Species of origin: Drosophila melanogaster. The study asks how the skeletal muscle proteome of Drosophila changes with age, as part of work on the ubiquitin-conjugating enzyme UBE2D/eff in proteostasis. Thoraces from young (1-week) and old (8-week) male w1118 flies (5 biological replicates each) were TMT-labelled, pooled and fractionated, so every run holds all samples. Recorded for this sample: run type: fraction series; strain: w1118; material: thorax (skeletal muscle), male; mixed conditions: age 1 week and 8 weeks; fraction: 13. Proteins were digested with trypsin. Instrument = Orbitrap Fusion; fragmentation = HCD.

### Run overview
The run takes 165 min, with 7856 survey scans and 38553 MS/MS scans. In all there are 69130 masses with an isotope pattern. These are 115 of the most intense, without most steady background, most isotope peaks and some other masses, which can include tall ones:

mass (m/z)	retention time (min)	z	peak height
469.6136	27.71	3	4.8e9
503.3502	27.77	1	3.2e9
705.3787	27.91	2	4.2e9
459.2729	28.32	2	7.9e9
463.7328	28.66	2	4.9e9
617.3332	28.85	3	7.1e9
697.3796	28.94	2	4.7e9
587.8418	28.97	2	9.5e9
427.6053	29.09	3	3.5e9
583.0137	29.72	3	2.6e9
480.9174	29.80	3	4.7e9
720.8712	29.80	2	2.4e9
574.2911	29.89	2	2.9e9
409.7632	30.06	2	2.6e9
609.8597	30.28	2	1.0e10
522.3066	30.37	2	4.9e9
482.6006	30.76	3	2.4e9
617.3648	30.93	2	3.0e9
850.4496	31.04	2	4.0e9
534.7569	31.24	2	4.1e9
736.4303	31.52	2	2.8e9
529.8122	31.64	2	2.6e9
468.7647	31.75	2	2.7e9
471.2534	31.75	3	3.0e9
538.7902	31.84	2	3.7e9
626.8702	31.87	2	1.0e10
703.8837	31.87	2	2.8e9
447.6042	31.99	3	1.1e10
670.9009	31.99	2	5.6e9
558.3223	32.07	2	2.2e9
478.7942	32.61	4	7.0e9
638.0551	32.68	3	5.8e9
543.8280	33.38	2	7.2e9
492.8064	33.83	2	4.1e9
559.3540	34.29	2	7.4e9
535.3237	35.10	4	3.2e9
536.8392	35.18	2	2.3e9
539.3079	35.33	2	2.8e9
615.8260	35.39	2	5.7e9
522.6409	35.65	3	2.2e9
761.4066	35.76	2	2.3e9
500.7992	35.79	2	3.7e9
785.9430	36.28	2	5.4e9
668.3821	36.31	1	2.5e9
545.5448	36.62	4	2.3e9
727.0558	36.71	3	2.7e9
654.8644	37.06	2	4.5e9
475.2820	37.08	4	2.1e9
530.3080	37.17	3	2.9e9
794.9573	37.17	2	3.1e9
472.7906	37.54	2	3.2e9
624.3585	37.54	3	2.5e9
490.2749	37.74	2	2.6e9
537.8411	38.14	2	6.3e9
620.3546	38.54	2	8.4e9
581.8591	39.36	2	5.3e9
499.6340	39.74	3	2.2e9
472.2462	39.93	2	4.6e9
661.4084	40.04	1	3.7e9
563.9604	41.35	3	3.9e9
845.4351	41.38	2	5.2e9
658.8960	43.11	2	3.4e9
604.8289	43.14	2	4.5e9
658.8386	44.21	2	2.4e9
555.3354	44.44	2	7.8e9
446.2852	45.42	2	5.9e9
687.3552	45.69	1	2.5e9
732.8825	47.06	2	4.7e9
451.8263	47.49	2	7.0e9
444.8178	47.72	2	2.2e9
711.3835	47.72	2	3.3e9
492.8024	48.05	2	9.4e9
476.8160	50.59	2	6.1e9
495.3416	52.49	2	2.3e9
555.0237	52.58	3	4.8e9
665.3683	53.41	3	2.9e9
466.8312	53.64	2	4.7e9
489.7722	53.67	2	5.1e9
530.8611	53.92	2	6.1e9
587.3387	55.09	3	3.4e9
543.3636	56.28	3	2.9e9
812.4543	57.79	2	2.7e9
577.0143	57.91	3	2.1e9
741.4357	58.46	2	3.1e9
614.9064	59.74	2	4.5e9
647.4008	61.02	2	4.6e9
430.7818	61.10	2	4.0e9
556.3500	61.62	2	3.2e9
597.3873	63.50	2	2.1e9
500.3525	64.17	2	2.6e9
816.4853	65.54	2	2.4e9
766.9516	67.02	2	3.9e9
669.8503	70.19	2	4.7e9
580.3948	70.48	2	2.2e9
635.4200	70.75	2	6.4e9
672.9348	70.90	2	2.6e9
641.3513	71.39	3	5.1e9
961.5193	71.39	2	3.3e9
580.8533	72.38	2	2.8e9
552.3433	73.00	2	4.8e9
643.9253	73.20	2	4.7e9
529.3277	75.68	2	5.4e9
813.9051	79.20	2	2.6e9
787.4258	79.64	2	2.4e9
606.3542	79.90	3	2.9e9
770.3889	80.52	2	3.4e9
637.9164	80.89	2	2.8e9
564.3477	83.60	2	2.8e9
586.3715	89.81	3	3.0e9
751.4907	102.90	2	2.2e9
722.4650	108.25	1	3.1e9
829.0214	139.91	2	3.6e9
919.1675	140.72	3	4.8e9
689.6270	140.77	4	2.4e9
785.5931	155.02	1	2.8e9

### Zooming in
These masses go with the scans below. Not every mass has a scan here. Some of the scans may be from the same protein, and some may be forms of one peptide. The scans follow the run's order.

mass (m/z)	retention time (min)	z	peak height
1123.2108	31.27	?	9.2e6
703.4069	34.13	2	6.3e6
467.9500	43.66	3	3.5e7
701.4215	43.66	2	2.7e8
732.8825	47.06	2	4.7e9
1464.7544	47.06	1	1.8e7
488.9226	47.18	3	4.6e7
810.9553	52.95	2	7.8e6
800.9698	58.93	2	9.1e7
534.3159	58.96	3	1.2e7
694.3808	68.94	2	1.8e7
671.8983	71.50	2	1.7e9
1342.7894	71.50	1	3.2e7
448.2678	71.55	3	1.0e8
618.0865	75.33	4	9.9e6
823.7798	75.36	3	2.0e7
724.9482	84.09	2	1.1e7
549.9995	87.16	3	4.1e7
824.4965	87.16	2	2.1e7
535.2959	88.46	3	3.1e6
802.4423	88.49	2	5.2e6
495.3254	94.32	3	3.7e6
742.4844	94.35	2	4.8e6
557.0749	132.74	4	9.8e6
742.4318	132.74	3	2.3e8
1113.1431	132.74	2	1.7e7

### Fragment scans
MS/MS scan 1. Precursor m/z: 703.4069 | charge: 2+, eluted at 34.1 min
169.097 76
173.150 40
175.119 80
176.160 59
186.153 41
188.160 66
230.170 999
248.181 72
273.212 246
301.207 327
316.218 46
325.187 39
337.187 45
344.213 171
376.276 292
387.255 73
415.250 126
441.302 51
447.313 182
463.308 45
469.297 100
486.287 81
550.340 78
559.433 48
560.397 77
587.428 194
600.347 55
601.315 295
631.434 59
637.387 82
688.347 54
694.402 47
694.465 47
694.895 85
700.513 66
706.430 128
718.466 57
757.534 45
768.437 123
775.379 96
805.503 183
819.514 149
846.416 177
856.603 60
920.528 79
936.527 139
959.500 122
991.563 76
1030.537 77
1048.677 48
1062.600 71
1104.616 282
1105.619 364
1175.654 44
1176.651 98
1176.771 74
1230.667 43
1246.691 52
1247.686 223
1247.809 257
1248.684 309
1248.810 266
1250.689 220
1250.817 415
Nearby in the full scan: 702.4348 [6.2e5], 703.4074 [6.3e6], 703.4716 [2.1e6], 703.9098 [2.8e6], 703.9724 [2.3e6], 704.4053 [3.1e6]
Call: [TMT6plex]-NAADSSALAK[TMT6plex] (high)
Source protein: GH10459p (TBC1D5, Q9VFX6)
Ion assignments:
whole tag 230.17
b4 601.32
y1 376.28
y6 805.50
y2 447.31
b7 846.42
b1 344.21
b2 415.25
b8 959.50
b6 775.38
prec-NH3++ 694.90
b3 486.29
y7 920.53
b9 1030.54
y3 560.40
y8 991.56
a2 387.26
y9 1062.60
y4 631.43
y5 718.47
b5 688.35
prec-H2O++ 694.40
a1 316.22
Likely co-fragmented peptide: [TMT6plex]-APAPAPAPVQTR, 2+, precursor 702.91. Ions: y1 175.12, b3 469.30, y5 600.35, b5 637.39, y7 768.44, y9 936.53, y11 1104.62

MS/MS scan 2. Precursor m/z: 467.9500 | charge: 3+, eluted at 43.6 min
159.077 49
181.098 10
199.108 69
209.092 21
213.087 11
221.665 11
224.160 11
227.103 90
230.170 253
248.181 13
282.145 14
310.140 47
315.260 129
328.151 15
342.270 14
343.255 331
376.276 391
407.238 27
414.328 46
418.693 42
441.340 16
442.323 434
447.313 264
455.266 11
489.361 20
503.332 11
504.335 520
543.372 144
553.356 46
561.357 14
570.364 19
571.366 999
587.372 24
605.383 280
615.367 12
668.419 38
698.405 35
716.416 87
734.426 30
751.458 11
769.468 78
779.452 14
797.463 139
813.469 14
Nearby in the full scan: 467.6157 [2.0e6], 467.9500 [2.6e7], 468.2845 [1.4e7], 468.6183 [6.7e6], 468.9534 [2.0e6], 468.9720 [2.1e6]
Call: [TMT6plex]-IVEPETGAK[TMT6plex] (high)
Source protein: Lon protease homolog, mitochondrial (Lon, Q7KUT2)
Ion assignments:
b3 571.37
y3 504.34
b2 442.32
y1 376.28
b1 343.26
y4 605.38
y2 447.31
whole tag 230.17
a3 543.37
b5 797.46
a1 315.26
internal EP 227.10
y5-H2O 716.42
a5 769.47
internal EP-CO 199.11
internal TG 159.08
internal PET-H2O 310.14
a2 414.33
b3-H2O 553.36
b4 668.42
y5 734.43
y6-H2O++ 407.24
y4-H2O 587.37
internal EP-H2O 209.09
internal PET 328.15
b5-H2O 779.45
y6-H2O 813.47
y2++ 224.16

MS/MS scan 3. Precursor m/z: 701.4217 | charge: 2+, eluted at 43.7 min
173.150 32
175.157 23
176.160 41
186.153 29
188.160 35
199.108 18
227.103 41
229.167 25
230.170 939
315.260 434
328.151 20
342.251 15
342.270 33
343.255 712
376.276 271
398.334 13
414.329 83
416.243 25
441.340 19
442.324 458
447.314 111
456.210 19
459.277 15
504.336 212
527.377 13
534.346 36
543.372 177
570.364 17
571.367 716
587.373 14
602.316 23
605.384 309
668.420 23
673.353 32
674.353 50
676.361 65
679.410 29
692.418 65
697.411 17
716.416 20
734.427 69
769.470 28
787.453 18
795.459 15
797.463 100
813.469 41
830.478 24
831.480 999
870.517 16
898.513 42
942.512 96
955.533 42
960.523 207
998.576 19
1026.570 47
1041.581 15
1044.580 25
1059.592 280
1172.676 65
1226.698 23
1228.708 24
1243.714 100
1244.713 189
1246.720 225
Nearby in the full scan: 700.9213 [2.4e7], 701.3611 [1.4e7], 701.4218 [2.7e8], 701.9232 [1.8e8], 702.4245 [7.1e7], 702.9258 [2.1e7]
Same neutral mass as scan 2, in a different charge state and at about the same time. Shared peaks include that scan's b3, b4, b5, y1, y2, y3, y4 and y5.
Call: [TMT6plex]-IVEPETGAK[TMT6plex] (high)
Source protein: Lon protease homolog, mitochondrial (Lon, Q7KUT2)
Ion assignments:
y6 831.48
whole tag 230.17
b3 571.37
b1 343.26
b2 442.32
a1 315.26
y4 605.38
y8 1059.59
y1 376.28
y3 504.34
y7 960.52
a3 543.37
y2 447.31
b5 797.46
y7-H2O 942.51
a2 414.33
y5 734.43
prec-H2O++ 692.42
b8 1026.57
b7 955.53
b6 898.51
y6-H2O 813.47
internal EP 227.10
a5 769.47
y6++ 416.24
b4 668.42
y5-H2O 716.42
internal PET 328.15
internal PETGA 456.21
a8 998.58
internal EP-CO 199.11
a6 870.52
y8-H2O 1041.58
y4-H2O 587.37

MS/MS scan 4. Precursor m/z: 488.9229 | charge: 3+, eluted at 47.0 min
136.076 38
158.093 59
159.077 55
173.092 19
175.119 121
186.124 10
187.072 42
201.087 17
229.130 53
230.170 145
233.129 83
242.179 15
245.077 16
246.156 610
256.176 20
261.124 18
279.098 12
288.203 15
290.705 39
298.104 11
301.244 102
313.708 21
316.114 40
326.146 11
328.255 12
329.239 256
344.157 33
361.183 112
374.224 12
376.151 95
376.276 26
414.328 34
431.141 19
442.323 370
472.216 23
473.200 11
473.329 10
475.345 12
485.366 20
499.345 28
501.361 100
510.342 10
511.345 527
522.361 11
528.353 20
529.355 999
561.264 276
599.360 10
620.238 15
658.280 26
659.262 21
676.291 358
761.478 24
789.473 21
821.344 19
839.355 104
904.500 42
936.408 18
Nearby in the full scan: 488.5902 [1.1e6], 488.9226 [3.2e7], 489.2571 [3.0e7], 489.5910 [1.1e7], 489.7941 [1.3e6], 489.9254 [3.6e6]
Call: [TMT6plex]-VLSPYDAEDAR (high)
Source protein: Pyruvate dehydrogenase E1 component subunit beta, mitochondrial (Pdhb, Q7K5K3)
Ion assignments:
b3 529.36
y2 246.16
b3-H2O 511.35
b2 442.32
y6 676.29
y5 561.26
b1 329.24
whole tag 230.17
y1 175.12
y3 361.18
y7 839.36
a1 301.24
a3 501.36
internal PYD 376.15
internal PY-CO 233.13
y1-NH3 158.09
internal DA-CO 159.08
y2-NH3 229.13
internal DA 187.07
b6 904.50
internal DAE 316.11
imm. Y 136.08
a2 414.33
y3-NH3 344.16
y6-H2O 658.28
a5 761.48
y4-H2O 472.22
b5 789.47
y6-NH3 659.26
y7-H2O 821.34
internal DAED 431.14
internal AE-CO 173.09
y8 936.41
internal PY 261.12
internal AE 201.09
internal ED 245.08
internal YD 279.10
internal DAE-H2O 298.10
y4-NH3 473.20

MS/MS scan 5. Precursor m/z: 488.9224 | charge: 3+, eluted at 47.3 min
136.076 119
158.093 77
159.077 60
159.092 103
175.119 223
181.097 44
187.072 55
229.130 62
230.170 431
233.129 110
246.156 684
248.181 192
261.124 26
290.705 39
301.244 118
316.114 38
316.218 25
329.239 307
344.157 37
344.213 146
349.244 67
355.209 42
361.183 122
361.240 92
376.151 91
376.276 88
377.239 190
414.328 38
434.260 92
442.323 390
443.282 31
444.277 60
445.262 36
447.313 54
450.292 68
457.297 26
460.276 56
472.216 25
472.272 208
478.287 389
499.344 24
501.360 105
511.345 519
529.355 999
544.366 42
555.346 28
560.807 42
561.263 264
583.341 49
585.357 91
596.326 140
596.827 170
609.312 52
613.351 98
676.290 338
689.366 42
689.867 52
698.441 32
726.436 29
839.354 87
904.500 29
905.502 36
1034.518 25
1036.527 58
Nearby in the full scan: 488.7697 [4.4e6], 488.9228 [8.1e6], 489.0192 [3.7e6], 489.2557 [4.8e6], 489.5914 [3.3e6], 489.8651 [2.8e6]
The same precursor as scan 4 and at about the same time. The peaks in common include scan 4's b3, b6, y1, y2, y3, y5, y6 and y7.
Call: [TMT6plex]-VLSPYDAEDAR (high)
Source protein: Pyruvate dehydrogenase E1 component subunit beta, mitochondrial (Pdhb, Q7K5K3)
Ion assignments:
b3 529.36
y2 246.16
b3-H2O 511.35
whole tag 230.17
b2 442.32
y6 676.29
b1 329.24
y5 561.26
y1 175.12
y3 361.18
imm. Y 136.08
a1 301.24
internal PY-CO 233.13
a3 501.36
internal PYD 376.15
y7 839.35
y1-NH3 158.09
y2-NH3 229.13
internal DA-CO 159.08
internal DA 187.07
y3++ 181.10
a2 414.33
internal DAE 316.11
y3-NH3 344.16
b6 904.50
internal PY 261.12
y4-H2O 472.22

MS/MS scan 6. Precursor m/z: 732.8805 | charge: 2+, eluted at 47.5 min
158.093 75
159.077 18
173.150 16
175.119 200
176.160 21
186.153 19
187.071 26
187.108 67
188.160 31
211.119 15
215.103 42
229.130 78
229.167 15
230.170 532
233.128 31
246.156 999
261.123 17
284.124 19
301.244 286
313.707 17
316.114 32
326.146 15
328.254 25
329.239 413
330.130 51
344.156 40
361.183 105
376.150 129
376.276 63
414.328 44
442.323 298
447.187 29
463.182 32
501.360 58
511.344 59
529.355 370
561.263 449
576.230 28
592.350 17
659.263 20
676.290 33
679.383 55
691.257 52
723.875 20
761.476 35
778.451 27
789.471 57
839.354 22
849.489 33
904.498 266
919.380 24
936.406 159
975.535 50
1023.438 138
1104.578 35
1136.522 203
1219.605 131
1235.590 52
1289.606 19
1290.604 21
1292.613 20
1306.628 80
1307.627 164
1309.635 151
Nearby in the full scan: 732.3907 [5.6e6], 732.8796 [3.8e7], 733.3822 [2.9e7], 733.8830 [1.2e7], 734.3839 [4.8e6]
Same neutral mass as scan 4, at another charge. Shared peaks include that scan's b6, y1, y2, y3, y5, y6, y7 and y8.
Call: [TMT6plex]-VLSPYDAEDAR (high)
Source protein: Pyruvate dehydrogenase E1 component subunit beta, mitochondrial (Pdhb, Q7K5K3)
Ion assignments:
y2 246.16
whole tag 230.17
y5 561.26
b1 329.24
b3 529.36
b2 442.32
a1 301.24
b6 904.50
y10 1136.52
y1 175.12
y8 936.41
y9 1023.44
b9 1219.61
internal PYD 376.15
y3 361.18
y2-NH3 229.13
y1-NH3 158.09
b3-H2O 511.34
a3 501.36
b5 789.47
internal PYDAED 691.26
b7 975.54
a2 414.33
y3-NH3 344.16
a5 761.48
b8 1104.58
y6 676.29
internal DAE 316.11
internal SPYD 463.18
internal PY-CO 233.13
internal PYDA 447.19
internal PYDAE 576.23
internal DA 187.07
y8-NH3 919.38
y7 839.35
y6-NH3 659.26
prec-H2O++ 723.88
internal DA-CO 159.08
internal PY 261.12

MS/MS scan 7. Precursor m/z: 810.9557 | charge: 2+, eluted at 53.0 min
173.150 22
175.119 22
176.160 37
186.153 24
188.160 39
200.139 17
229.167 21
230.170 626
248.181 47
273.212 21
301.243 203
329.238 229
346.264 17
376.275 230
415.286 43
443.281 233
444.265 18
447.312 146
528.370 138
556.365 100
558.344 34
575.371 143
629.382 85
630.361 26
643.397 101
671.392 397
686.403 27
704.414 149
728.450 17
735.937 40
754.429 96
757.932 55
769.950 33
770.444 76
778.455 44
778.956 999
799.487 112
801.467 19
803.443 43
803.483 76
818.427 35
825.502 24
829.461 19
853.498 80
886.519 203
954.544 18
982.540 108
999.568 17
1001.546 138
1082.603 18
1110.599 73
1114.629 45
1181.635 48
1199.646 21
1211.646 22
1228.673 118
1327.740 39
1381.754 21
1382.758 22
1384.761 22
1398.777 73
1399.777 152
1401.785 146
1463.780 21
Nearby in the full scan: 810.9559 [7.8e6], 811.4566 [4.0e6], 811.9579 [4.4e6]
Call: [TMT6plex]-VNIDM[Oxidation]VEQAK[TMT6plex] (high)
Source protein: V-type proton ATPase subunit C (Vha44, Q9V7N5)
Ion assignments:
prec-CH4SO++ 778.96
whole tag 230.17
b4 671.39
b2 443.28
y1 376.28
b1 329.24
y6-CH4SO 886.52
a1 301.24
y4 704.41
y2 447.31
y3 575.37
a3 528.37
y7-CH4SO 1001.55
y9-CH4SO 1228.67
b7-CH4SO 982.54
a4 643.40
b3 556.37
b5-CH4SO 754.43
b6-CH4SO 853.50
y5 803.48
b8-CH4SO 1110.60
b9-CH4SO 1181.64
y8-CH4SO 1114.63
a2 415.29
b5 818.43
y3-NH3 558.34
y4-H2O 686.40

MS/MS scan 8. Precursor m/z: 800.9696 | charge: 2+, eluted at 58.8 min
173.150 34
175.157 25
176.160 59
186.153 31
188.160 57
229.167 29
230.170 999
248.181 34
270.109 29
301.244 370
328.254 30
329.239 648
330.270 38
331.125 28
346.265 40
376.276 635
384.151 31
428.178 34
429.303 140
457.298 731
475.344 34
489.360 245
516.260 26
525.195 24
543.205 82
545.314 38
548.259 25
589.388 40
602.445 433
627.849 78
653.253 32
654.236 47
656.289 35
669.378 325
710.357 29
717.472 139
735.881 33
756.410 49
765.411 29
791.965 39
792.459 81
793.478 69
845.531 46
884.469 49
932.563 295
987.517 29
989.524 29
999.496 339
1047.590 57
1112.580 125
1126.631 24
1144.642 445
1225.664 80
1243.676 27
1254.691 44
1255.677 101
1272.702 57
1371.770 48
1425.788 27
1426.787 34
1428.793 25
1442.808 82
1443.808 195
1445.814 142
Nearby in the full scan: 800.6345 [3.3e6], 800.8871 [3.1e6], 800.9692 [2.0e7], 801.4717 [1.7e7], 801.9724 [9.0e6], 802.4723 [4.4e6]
Call: [TMT6plex]-VQPDSQDLLK[TMT6plex] (high)
Source protein: asparagine--tRNA ligase (AsnRS-m, Q7JZR5)
Ion assignments:
whole tag 230.17
b2 457.30
b1 329.24
y1 376.28
y8 1144.64
y3 602.45
a1 301.24
b7 999.50
b4 669.38
y6 932.56
y2 489.36
a2 429.30
y4 717.47
b8 1112.58
y9-NH3 1255.68
internal PDSQD 543.21
prec-NH3++ 792.46
b9 1225.66
y9-H2O++ 627.85
y7 1047.59
y9 1272.70
b6 884.47
b5 756.41
y5 845.53
y9-H2O 1254.69
prec-H2O++ 791.97
internal PDSQDL 656.29
internal QPDS 428.18
internal DSQ 331.13
y8-H2O 1126.63

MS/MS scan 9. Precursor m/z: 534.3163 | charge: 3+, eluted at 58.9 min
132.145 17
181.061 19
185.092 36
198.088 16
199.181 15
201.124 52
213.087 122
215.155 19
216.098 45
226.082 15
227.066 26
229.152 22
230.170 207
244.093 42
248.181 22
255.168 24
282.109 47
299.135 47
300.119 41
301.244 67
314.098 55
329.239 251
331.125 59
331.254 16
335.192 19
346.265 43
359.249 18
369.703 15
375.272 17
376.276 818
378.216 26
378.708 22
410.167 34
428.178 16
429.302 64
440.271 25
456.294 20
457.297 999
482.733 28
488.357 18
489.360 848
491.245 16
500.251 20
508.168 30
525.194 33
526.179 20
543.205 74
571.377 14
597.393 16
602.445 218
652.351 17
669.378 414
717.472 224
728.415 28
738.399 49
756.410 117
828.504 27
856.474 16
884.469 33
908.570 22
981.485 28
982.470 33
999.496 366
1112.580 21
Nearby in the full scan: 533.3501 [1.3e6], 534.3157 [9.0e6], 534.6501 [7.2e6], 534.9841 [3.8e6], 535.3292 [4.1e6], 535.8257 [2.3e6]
Same neutral mass as scan 8, in a different charge state and at about the same time. Recurring here: scan 8's b5, b6, b7, b8, y1, y2, y3 and y4.
Call: [TMT6plex]-VQPDSQDLLK[TMT6plex] (high)
Source protein: asparagine--tRNA ligase (AsnRS-m, Q7JZR5)
Ion assignments:
b2 457.30
y2 489.36
y1 376.28
b4 669.38
b7 999.50
b1 329.24
y4 717.47
y3 602.45
whole tag 230.17
internal PD 213.09
b5 756.41
internal PDSQD 543.21
a1 301.24
a2 429.30
internal DSQ 331.13
b5-H2O 738.40
internal PDS-H2O 282.11
internal SQ 216.10
internal QD 244.09
internal PDS 300.12
internal PD-CO 185.09
b7-NH3 982.47
b6 884.47
a5 728.42
b7-H2O 981.49
y5-NH3 828.50
b2-NH3 440.27
b8 1112.58
y1-NH3 359.25
b4-NH3 652.35
internal SQ-H2O 198.09
a6 856.47
internal QPDS 428.18

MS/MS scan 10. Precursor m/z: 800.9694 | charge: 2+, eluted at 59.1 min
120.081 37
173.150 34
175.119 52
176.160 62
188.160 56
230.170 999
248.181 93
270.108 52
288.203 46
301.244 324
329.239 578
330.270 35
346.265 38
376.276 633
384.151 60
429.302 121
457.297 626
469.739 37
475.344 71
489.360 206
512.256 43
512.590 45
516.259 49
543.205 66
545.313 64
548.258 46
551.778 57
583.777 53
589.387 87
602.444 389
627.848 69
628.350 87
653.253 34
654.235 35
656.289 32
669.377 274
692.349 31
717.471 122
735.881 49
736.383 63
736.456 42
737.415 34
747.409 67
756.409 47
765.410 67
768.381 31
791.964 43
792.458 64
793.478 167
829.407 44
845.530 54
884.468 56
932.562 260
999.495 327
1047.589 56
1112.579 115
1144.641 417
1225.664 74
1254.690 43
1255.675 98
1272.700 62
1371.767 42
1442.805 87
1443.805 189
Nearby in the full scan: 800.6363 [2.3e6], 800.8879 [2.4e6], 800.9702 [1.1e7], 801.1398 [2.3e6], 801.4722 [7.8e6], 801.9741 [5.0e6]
The same precursor as scan 8 and at about the same time. The peaks in common include scan 8's y2, y3, y4, y5, y6, y7, y8 and y9.
Call: [TMT6plex]-VQPDSQDLLK[TMT6plex] (high)
Source protein: asparagine--tRNA ligase (AsnRS-m, Q7JZR5)
Ion assignments:
whole tag 230.17
y1 376.28
b2 457.30
b1 329.24
y8 1144.64
y3 602.44
b7 999.50
a1 301.24
b4 669.38
y6 932.56
y2 489.36
y4 717.47
a2 429.30
b8 1112.58
y9-NH3 1255.68
y9-H2O++ isotope 628.35
b9 1225.66
y9-H2O++ 627.85
internal PDSQD 543.21
prec-NH3++ 792.46
y9 1272.70
y7 1047.59
b6 884.47
y5 845.53
b5 756.41
y9-H2O 1254.69
prec-H2O++ 791.96
internal PDSQDL 656.29

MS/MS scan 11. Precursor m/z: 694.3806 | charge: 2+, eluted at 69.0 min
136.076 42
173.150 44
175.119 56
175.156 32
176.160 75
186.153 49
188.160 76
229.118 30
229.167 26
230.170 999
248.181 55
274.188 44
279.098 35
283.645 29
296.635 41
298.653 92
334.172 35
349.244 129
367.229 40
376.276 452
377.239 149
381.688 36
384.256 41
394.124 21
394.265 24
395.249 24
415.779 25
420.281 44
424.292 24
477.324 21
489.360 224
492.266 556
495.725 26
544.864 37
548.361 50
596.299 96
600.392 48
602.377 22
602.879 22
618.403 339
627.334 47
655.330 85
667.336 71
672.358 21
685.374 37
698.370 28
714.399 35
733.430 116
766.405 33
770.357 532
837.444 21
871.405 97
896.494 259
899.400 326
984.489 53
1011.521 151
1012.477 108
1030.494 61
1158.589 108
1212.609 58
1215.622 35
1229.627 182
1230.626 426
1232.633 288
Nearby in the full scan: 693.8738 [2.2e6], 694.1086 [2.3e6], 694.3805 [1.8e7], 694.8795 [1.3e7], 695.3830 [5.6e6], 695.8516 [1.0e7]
Call: [TMT6plex]-FDYDELK[TMT6plex] (high)
Source protein: Uncharacterized protein, isoform B (Dmel\CG4467, Q0KI25)
Ion assignments:
whole tag 230.17
b2 492.27
b4 770.36
y1 376.28
y3 618.40
b5 899.40
y5 896.49
y2 489.36
y6 1011.52
b1 377.24
a1 349.24
y4 733.43
b6 1012.48
a5 871.41
b3 655.33
a6 984.49
y3-H2O 600.39
a3 627.33
imm. Y 136.08
prec-H2O++ 685.37
internal DY 279.10
internal DYD 394.12

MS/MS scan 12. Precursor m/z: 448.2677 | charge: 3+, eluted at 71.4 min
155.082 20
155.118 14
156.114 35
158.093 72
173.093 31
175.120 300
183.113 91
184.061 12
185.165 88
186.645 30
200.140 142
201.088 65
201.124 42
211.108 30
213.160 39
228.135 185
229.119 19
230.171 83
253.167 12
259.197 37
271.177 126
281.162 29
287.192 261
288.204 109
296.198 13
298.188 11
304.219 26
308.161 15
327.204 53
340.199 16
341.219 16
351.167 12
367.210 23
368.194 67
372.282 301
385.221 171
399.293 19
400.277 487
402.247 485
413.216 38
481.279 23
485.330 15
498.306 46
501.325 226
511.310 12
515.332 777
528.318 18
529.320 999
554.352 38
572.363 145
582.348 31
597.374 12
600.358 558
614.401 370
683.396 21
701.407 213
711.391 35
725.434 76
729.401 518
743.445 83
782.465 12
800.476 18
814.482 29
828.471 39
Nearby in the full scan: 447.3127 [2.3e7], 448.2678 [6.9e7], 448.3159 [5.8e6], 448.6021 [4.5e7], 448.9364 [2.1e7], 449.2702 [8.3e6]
Call: [TMT6plex]-GIEAEVINLR (high)
Source protein: Pyruvate dehydrogenase E1 component subunit beta, mitochondrial (Pdhb, Q7K5K3)
Ion assignments:
b3 529.32
y4 515.33
b4 600.36
b5 729.40
b2 400.28
y3 402.25
y5 614.40
a2 372.28
y1 175.12
b1 287.19
a3 501.33
a5 701.41
internal IN 228.14
y3-NH3 385.22
a4 572.36
internal IN-CO 200.14
y2-NH3 271.18
y2 288.20
internal VI-CO 185.17
y6 743.45
whole tag 230.17
y6-H2O 725.43
y1-NH3 158.09
internal EA 201.09
internal VIN 327.20
y4-NH3 498.31
internal EV-CO 201.12
b6 828.47
internal VI 213.16
a1 259.20
b5-H2O 711.39
internal EA-CO 173.09
b4-H2O 582.35
internal EV-H2O 211.11
y7 814.48
internal EV 229.12
a6 800.48
internal INL 341.22
y5-NH3 597.37
b3-H2O 511.31

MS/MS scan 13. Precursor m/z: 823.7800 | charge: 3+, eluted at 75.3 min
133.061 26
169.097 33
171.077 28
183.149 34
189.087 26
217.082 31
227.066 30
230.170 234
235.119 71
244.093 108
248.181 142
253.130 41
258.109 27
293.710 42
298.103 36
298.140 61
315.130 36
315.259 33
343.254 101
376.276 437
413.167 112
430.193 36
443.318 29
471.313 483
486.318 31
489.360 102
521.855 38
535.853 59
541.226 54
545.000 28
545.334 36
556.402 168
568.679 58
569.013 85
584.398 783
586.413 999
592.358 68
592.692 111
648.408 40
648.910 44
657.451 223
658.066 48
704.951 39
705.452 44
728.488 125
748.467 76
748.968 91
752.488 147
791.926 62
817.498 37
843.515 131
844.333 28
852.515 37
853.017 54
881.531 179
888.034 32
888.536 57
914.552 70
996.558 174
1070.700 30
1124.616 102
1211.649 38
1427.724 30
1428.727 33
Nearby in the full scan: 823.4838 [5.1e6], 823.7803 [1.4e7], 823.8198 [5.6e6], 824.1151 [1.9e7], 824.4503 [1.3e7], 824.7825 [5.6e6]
Call: [TMT6plex]-LQIPAEDQSTDQADAAPIK[TMT6plex] (high)
Source protein: Lon protease homolog, mitochondrial (Lon, Q7KUT2)
Ion assignments:
y3 586.41
b3 584.40
b2 471.31
y1 376.28
whole tag 230.17
y4 657.45
b6 881.53
b7 996.56
a3 556.40
b5 752.49
y6 843.52
y5 728.49
internal PAED 413.17
internal DQ 244.09
y2 489.36
b8 1124.62
b1 343.25
y7 914.55
internal PAE 298.14
internal PAEDQ 541.23
y3++ 293.71
b9 1211.65
internal DQA 315.13
internal PA 169.10
b11 isotope 1428.73
a1 315.26
internal TD 217.08
b11 1427.72
a2 443.32
internal ST-H2O 171.08
internal ADA 258.11
internal ST 189.09

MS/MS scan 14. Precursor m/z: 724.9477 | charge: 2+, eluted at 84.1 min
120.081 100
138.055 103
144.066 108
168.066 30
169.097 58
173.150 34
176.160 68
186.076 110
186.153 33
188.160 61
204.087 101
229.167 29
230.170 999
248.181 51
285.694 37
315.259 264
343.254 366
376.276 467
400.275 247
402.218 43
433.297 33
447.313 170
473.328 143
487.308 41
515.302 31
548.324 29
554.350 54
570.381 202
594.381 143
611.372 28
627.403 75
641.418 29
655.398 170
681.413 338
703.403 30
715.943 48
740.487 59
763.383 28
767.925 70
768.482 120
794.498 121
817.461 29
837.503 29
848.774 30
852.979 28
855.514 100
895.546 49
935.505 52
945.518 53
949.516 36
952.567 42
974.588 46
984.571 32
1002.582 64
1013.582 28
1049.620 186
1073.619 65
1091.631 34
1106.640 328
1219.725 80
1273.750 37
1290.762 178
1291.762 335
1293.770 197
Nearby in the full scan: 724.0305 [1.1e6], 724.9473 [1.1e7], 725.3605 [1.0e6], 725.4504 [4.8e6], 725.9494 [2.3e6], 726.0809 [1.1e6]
Call: [TMT6plex]-LGPGTISFAK[TMT6plex] (high)
Source protein: Uncharacterized protein, isoform B (Dmel\CG4467, Q0KI25)
Ion assignments:
whole tag 230.17
y1 376.28
b1 343.25
y4 681.41
y9 1106.64
a1 315.26
b2 400.28
y8 1049.62
b5 655.40
y2 447.31
y3 594.38
y5 794.50
b6 768.48
b7 855.51
imm. F 120.08
a5 627.40
b9 1073.62
b8 1002.58
a6 740.49
b4 554.35
y6 895.55
prec-H2O++ 715.94
a8 974.59
y7 952.57
b8-H2O 984.57
b7-H2O 837.50

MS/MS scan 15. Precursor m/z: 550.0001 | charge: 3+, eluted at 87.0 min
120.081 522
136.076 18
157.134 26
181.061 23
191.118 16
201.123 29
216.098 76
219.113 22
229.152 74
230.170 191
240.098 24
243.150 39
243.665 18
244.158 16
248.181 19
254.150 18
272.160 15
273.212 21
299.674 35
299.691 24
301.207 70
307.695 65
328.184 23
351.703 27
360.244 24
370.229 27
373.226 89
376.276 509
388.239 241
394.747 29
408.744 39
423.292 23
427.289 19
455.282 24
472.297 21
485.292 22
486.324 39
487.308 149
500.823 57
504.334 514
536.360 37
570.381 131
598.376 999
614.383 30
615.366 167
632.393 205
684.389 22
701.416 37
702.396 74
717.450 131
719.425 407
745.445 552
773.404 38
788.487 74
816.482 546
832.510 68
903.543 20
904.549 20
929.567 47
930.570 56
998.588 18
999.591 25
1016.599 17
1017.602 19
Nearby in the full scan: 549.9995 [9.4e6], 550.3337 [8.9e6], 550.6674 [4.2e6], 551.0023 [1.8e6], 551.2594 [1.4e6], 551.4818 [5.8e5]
Call: [TMT6plex]-ASPLFALSQQK[TMT6plex] (high)
Source protein: NAD kinase 2, mitochondrial (Nadk2, A0A0B4KEG0)
Ion assignments:
b4 598.38
b5 745.45
b6 816.48
imm. F 120.08
y2 504.33
y1 376.28
y4 719.43
b2 388.24
y3 632.39
whole tag 230.17
y3-NH3 615.37
y2-NH3 487.31
a4 570.38
a5 717.45
internal SQ 216.10
a6 788.49
y4-NH3 702.40
b1 301.21
y5 832.51
b7 929.57
y2-H2O 486.32
y4-H2O 701.42
y3-H2O 614.38
internal LS 201.12
b2-H2O 370.23
y4-NH3++ 351.70
a2 360.24
b3 485.29
internal FA 219.11
a1 273.21
y6 isotope 904.55
y6 903.54
b8 isotope 1017.60
internal ALS-H2O 254.15
b8-H2O 998.59
b8 1016.60
y2-NH3++ 244.16
internal FA-CO 191.12
internal ALS 272.16

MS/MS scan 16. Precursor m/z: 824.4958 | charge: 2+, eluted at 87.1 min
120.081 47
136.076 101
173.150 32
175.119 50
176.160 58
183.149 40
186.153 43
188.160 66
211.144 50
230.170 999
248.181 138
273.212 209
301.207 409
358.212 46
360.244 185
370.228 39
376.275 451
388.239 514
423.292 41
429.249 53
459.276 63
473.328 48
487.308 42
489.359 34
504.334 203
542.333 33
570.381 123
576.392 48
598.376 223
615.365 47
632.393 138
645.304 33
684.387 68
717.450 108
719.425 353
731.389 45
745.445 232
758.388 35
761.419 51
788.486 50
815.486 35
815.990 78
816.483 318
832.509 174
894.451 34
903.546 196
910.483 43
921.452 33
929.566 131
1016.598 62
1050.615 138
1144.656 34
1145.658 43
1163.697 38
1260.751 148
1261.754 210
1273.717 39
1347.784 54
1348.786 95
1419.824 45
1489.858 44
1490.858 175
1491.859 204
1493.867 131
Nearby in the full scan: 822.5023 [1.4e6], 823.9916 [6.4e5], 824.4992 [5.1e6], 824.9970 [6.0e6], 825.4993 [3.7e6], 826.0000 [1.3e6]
Same neutral mass as scan 15, at another charge and at about the same time. Recurring here: scan 15's b7, b8, y1, y2, y3, y4, y5 and y6.
Call: [TMT6plex]-ASPLFALSQQK[TMT6plex] (high)
Source protein: NAD kinase 2, mitochondrial (Nadk2, A0A0B4KEG0)
Ion assignments:
whole tag 230.17
b2 388.24
y1 376.28
b1 301.21
y4 719.43
b6 816.48
b5 745.45
b4 598.38
y9 isotope 1261.75
a1 273.21
y2 504.33
y6 903.55
a2 360.24
y5 832.51
y9 1260.75
y7 1050.62
y3 632.39
b7 929.57
a4 570.38
a5 717.45
prec-NH3++ 815.99
b8 1016.60
y10 1347.78
internal PLFA 429.25
a6 788.49
internal PL 211.14
imm. F 120.08
y3-NH3 615.37
internal PLF 358.21
b9 isotope 1145.66
y2-NH3 487.31
internal PL-CO 183.15
b2-H2O 370.23
y8 1163.70
prec-H2O++ 815.49
b9 1144.66
internal PLFAL 542.33

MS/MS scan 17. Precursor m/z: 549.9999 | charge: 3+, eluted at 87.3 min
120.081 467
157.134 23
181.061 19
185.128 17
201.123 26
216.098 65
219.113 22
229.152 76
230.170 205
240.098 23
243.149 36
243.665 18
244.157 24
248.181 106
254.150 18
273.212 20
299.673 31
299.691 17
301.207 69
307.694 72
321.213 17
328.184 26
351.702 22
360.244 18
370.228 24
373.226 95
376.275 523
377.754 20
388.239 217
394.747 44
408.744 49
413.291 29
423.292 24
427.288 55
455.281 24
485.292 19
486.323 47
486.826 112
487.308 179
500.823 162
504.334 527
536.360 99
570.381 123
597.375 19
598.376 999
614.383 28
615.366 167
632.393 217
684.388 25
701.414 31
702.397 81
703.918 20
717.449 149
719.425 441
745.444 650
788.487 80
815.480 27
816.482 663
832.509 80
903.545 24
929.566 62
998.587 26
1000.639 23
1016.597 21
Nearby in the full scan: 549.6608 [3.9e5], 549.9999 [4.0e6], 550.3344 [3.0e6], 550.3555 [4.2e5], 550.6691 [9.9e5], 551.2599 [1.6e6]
The same precursor as scan 15 and at about the same time. The peaks in common include that scan's b7, b8, y1, y2, y3, y4, y5 and y6.
Call: [TMT6plex]-ASPLFALSQQK[TMT6plex] (high)
Source protein: NAD kinase 2, mitochondrial (Nadk2, A0A0B4KEG0)
Ion assignments:
b4 598.38
b6 816.48
b5 745.44
y2 504.33
y1 376.28
imm. F 120.08
y4 719.43
b2 388.24
y3 632.39
whole tag 230.17
y2-NH3 487.31
y3-NH3 615.37
a5 717.45
a4 570.38
y4-NH3 702.40
y5 832.51
a6 788.49
b1 301.21
internal SQ 216.10
b7 929.57
y2-H2O 486.32
y4-H2O 701.41
y3-H2O 614.38
y5-NH3 815.48
internal LS 201.12
b8-H2O 998.59
y6 903.55
b2-H2O 370.23
y2-NH3++ 244.16
internal AL-CO 157.13
internal FA 219.11
y4-NH3++ 351.70
b8 1016.60
a1 273.21
b3 485.29
a2 360.24
internal AL 185.13

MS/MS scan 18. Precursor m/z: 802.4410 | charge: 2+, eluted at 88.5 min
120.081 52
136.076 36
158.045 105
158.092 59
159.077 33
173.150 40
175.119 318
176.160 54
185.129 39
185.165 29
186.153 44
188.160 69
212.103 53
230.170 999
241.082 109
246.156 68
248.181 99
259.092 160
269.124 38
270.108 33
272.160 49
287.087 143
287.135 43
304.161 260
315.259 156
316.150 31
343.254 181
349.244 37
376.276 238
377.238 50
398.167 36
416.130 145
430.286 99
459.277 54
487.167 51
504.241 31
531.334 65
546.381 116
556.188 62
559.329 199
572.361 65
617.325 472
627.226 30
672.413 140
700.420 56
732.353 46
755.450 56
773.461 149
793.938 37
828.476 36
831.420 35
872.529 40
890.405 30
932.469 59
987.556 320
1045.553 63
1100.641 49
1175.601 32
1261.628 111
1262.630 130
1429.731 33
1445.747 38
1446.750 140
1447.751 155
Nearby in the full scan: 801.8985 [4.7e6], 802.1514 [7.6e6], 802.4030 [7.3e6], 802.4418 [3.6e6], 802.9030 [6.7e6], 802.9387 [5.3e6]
Call: [TMT6plex]-LSELTVDLAEER (high)
Source protein: Myosin heavy chain-like, isoform B (Mhcl, Q8INC3)
Ion assignments:
whole tag 230.17
y5 617.33
b7 987.56
y1 175.12
y2 304.16
b3 559.33
b1 343.25
internal EE 259.09
a1 315.26
b5 773.46
b4 672.41
y11 isotope 1262.63
y11 1261.63
internal EE-H2O 241.08
b2 430.29
a3 531.33
y9 1045.55
y1-NH3 158.09
y8 932.47
b5-H2O 755.45
b8 1100.64
y6 732.35
y2-NH3 287.14
b6 872.53
internal LA 185.13
y7 831.42
y4 504.24
internal TVD 316.15

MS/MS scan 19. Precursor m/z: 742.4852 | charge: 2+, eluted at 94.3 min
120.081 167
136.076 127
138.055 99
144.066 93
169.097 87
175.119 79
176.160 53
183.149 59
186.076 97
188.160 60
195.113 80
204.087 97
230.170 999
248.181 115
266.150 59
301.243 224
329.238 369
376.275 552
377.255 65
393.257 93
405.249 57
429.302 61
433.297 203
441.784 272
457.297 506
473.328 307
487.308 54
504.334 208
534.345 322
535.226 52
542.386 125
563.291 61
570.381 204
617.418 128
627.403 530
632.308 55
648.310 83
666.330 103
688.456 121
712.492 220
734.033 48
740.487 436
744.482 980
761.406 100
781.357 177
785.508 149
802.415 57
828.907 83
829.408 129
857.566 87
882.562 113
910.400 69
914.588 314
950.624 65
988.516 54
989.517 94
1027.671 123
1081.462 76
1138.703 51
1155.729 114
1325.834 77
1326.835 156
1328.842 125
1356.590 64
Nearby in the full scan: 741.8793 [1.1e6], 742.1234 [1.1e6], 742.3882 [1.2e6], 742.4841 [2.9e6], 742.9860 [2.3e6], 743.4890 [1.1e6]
Call: [TMT6plex]-VQIGLPITGK[TMT6plex] (high)
Source protein: GEO08318p1 (nkt, Q8SX06)
Ion assignments:
whole tag 230.17
y5 744.48
y1 376.28
b4 627.40
b2 457.30
b5 740.49
b1 329.24
y3 534.35
y7 914.59
a1 301.24
a5 712.49
b3 570.38
y2 433.30
a3 542.39
y8 1027.67
y9 1155.73
y6 857.57
b7 950.62
a2 429.30
y9-NH3 1138.70

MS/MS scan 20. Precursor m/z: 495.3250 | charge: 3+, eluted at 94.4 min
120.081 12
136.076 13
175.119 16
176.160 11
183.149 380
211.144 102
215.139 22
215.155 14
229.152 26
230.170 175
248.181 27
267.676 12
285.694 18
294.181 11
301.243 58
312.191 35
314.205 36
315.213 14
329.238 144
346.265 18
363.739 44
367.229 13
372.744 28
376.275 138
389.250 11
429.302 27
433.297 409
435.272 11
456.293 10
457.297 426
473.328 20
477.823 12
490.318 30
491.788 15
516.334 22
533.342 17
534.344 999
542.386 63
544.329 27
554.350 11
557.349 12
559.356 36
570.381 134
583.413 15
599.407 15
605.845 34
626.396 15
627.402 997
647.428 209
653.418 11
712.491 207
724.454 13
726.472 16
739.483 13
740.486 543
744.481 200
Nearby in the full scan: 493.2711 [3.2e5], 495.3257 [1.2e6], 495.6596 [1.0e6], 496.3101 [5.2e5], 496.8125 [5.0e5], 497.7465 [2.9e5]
The same neutral mass as scan 19, in a different charge state and at about the same time. Recurring here: that scan's b2, b3, b4, b5, y1, y2, y3 and y5.
Call: [TMT6plex]-VQIGLPITGK[TMT6plex] (high)
Source protein: GEO08318p1 (nkt, Q8SX06)
Ion assignments:
y3 534.34
b4 627.40
b5 740.49
b2 457.30
y2 433.30
internal LP-CO 183.15
y4 647.43
a5 712.49
y5 744.48
whole tag 230.17
b1 329.24
y1 376.28
b3 570.38
internal LP 211.14
a3 542.39
a1 301.24
y5-H2O++ 363.74
internal PIT 312.19
y5++ 372.74
a2 429.30
y3-H2O 516.33
internal IT 215.14
y5-H2O 726.47
a4 599.41
y4-H2O++ 315.21
y3++ 267.68
internal PIT-H2O 294.18

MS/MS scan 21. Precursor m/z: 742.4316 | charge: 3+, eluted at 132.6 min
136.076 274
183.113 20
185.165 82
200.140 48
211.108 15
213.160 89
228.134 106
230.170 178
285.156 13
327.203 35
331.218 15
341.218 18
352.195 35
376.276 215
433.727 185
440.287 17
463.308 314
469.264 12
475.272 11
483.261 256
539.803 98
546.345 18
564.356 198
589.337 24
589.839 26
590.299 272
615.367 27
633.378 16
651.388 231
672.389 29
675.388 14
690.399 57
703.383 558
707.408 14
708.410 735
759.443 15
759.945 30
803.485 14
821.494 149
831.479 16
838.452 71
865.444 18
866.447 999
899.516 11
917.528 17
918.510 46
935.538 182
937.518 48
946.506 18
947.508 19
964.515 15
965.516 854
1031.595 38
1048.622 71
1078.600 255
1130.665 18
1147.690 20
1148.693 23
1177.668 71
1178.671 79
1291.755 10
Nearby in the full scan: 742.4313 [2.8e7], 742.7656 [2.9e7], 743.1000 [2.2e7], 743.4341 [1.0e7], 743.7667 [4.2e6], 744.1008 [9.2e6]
Call: [TMT6plex]-TGSDLYVIVLNLGSTSK[TMT6plex] (high)
Source protein: Maltase A1 (Mal-A1, P07190)
Ion assignments:
b6 866.45
b7 965.52
y5 708.41
b5 703.38
y2 463.31
imm. Y 136.08
b4 590.30
b8 1078.60
y4 651.39
y1 376.28
y3 564.36
y7 935.54
whole tag 230.17
y6 821.49
internal LN 228.13
internal VI 213.16
internal VI-CO 185.17
b9 isotope 1178.67
y8 1048.62
a6 838.45
b9 1177.67
y5-H2O 690.40
a7 937.52
internal LN-CO 200.14
y7-NH3 918.51
y8-NH3 1031.60
internal VLN 327.20
y9 isotope 1148.69
y9 1147.69
b7-H2O 947.51
y3-H2O 546.35
internal LNL 341.22
y9-NH3 1130.67
internal IVLN 440.29
y7-H2O 917.53
y4-H2O 633.38
b1 331.22
y6-H2O 803.49
a5 675.39
internal NLG 285.16
b3 475.27

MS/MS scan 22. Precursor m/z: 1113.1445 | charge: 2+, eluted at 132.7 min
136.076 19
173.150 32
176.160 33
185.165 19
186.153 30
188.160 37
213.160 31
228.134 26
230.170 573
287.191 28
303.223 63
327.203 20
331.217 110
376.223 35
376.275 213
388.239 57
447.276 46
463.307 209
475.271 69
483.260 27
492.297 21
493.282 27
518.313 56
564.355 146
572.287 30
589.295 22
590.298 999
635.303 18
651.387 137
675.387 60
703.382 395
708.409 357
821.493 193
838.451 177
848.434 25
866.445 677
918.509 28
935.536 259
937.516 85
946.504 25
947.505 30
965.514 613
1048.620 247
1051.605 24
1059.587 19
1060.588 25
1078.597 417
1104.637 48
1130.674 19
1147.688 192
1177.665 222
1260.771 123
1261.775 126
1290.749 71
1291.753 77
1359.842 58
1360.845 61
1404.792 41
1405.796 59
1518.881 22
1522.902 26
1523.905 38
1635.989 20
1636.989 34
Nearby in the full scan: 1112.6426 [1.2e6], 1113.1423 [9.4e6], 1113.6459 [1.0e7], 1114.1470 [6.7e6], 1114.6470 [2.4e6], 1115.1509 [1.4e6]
The same neutral mass as scan 21, at another charge and at about the same time. The peaks in common include scan 21's y2, y3, y4, y5, y6, y7, y8 and y9.
Call: [TMT6plex]-TGSDLYVIVLNLGSTSK[TMT6plex] (high)
Source protein: Maltase A1 (Mal-A1, P07190)
Ion assignments:
b4 590.30
b6 866.45
b7 965.51
whole tag 230.17
b8 1078.60
b5 703.38
y5 708.41
y7 935.54
y8 1048.62
b9 1177.67
y1 376.28
y2 463.31
y6 821.49
y9 1147.69
a6 838.45
y3 564.36
y4 651.39
y10 isotope 1261.78
y10 1260.77
b1 331.22
a7 937.52
b10 isotope 1291.75
b10 1290.75
b3 475.27
a1 303.22
y11 isotope 1360.85
a5 675.39
b11 isotope 1405.80
y11 1359.84
b2 388.24
prec-NH3++ 1104.64
a3 447.28
b11 1404.79
y12 isotope 1523.91
internal LYV 376.22
y13 isotope 1636.99
internal VI 213.16
b7-H2O 947.51
b4-H2O 572.29
y7-NH3 918.51
internal LN 228.13
y12 1522.90
b6-H2O 848.43
b8-H2O 1060.59
internal VLN 327.20
y13 1635.99
imm. Y 136.08
internal VI-CO 185.17

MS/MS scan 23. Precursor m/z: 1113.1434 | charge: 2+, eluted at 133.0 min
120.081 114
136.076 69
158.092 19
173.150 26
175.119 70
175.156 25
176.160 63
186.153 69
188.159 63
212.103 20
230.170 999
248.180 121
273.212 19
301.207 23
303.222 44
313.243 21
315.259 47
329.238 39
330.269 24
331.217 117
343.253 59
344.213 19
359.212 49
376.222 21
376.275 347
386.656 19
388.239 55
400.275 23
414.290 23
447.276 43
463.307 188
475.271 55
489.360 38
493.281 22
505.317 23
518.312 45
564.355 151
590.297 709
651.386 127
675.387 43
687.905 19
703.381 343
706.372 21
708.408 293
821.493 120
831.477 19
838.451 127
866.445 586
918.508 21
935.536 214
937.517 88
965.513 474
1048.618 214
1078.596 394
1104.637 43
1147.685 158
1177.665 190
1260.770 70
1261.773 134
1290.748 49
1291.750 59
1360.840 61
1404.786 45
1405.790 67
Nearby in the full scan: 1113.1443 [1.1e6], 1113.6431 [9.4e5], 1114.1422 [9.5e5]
Same neutral mass as scan 21, in a different charge state and at about the same time. The peaks in common include scan 21's y2, y3, y4, y5, y6, y7, y8 and y9.
Call: [TMT6plex]-TGSDLYVIVLNLGSTSK[TMT6plex] (high)
Source protein: Maltase A1 (Mal-A1, P07190)
Ion assignments:
whole tag 230.17
b4 590.30
b6 866.45
b7 965.51
b8 1078.60
y1 376.28
b5 703.38
y5 708.41
y7 935.54
y8 1048.62
b9 1177.67
y2 463.31
y9 1147.69
y3 564.36
y4 651.39
a6 838.45
y6 821.49
b1 331.22
a7 937.52
y10 1260.77
imm. Y 136.08
b11 isotope 1405.79
b10 isotope 1291.75
b3 475.27
b2 388.24
b10 1290.75
b11 1404.79
a1 303.22
a5 675.39
a3 447.28
prec-NH3++ 1104.64
y7-NH3 918.51
internal LYV 376.22

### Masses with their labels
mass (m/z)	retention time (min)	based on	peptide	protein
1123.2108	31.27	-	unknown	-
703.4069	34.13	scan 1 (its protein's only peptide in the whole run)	[TMT6plex]-NAADSSALAK[TMT6plex]	TBC1D5 (rests on one peptide)
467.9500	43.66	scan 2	[TMT6plex]-IVEPETGAK[TMT6plex]	Lon
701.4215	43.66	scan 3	[TMT6plex]-IVEPETGAK[TMT6plex]	Lon
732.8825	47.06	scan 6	[TMT6plex]-VLSPYDAEDAR	Pdhb
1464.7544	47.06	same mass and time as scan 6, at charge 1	[TMT6plex]-VLSPYDAEDAR	Pdhb
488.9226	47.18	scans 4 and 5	[TMT6plex]-VLSPYDAEDAR	Pdhb
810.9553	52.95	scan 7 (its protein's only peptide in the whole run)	[TMT6plex]-VNIDM[Oxidation]VEQAK[TMT6plex]	Vha44 (rests on one peptide)
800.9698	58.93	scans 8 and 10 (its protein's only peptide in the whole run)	[TMT6plex]-VQPDSQDLLK[TMT6plex]	AsnRS-m (rests on one peptide)
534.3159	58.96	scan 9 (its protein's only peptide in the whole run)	[TMT6plex]-VQPDSQDLLK[TMT6plex]	AsnRS-m (rests on one peptide)
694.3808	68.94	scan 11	[TMT6plex]-FDYDELK[TMT6plex]	Uncharacterized protein, isoform B (Q0KI25)
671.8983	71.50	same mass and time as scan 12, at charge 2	[TMT6plex]-GIEAEVINLR	Pdhb
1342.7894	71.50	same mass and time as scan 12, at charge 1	[TMT6plex]-GIEAEVINLR	Pdhb
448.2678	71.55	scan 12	[TMT6plex]-GIEAEVINLR	Pdhb
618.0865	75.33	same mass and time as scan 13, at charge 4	[TMT6plex]-LQIPAEDQSTDQADAAPIK[TMT6plex]	Lon
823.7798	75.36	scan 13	[TMT6plex]-LQIPAEDQSTDQADAAPIK[TMT6plex]	Lon
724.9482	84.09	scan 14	[TMT6plex]-LGPGTISFAK[TMT6plex]	Uncharacterized protein, isoform B (Q0KI25)
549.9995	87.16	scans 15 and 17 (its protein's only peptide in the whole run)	[TMT6plex]-ASPLFALSQQK[TMT6plex]	Nadk2 (rests on one peptide)
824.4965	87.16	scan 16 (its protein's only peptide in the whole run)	[TMT6plex]-ASPLFALSQQK[TMT6plex]	Nadk2 (rests on one peptide)
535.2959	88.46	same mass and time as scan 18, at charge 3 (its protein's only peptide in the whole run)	[TMT6plex]-LSELTVDLAEER	Mhcl (rests on one peptide)
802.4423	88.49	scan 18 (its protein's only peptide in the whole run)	[TMT6plex]-LSELTVDLAEER	Mhcl (rests on one peptide)
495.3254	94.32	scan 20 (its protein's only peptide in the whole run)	[TMT6plex]-VQIGLPITGK[TMT6plex]	nkt (rests on one peptide)
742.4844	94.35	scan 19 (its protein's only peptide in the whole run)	[TMT6plex]-VQIGLPITGK[TMT6plex]	nkt (rests on one peptide)
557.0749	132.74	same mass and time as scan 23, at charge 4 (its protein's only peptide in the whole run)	[TMT6plex]-TGSDLYVIVLNLGSTSK[TMT6plex]	Mal-A1 (rests on one peptide)
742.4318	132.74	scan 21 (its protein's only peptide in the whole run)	[TMT6plex]-TGSDLYVIVLNLGSTSK[TMT6plex]	Mal-A1 (rests on one peptide)
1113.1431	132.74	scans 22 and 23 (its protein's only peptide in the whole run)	[TMT6plex]-TGSDLYVIVLNLGSTSK[TMT6plex]	Mal-A1 (rests on one peptide)

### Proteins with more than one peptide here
- Scans 2, 3 and 13: 2 peptides of Lon protease homolog, mitochondrial (Lon, Q7KUT2). These scans cover residues 213-231 and 290-298 of its 1024 residues.
- Scans 4, 5, 6 and 12: 2 peptides of Pyruvate dehydrogenase E1 component subunit beta, mitochondrial (Pdhb, Q7K5K3). These scans cover residues 170-180 and 256-265 of its 365 residues.
- Scans 11 and 14: 2 peptides of Uncharacterized protein, isoform B (Dmel\CG4467, Q0KI25). These scans cover residues 1049-1058 and 1071-1077 of its 1125 residues.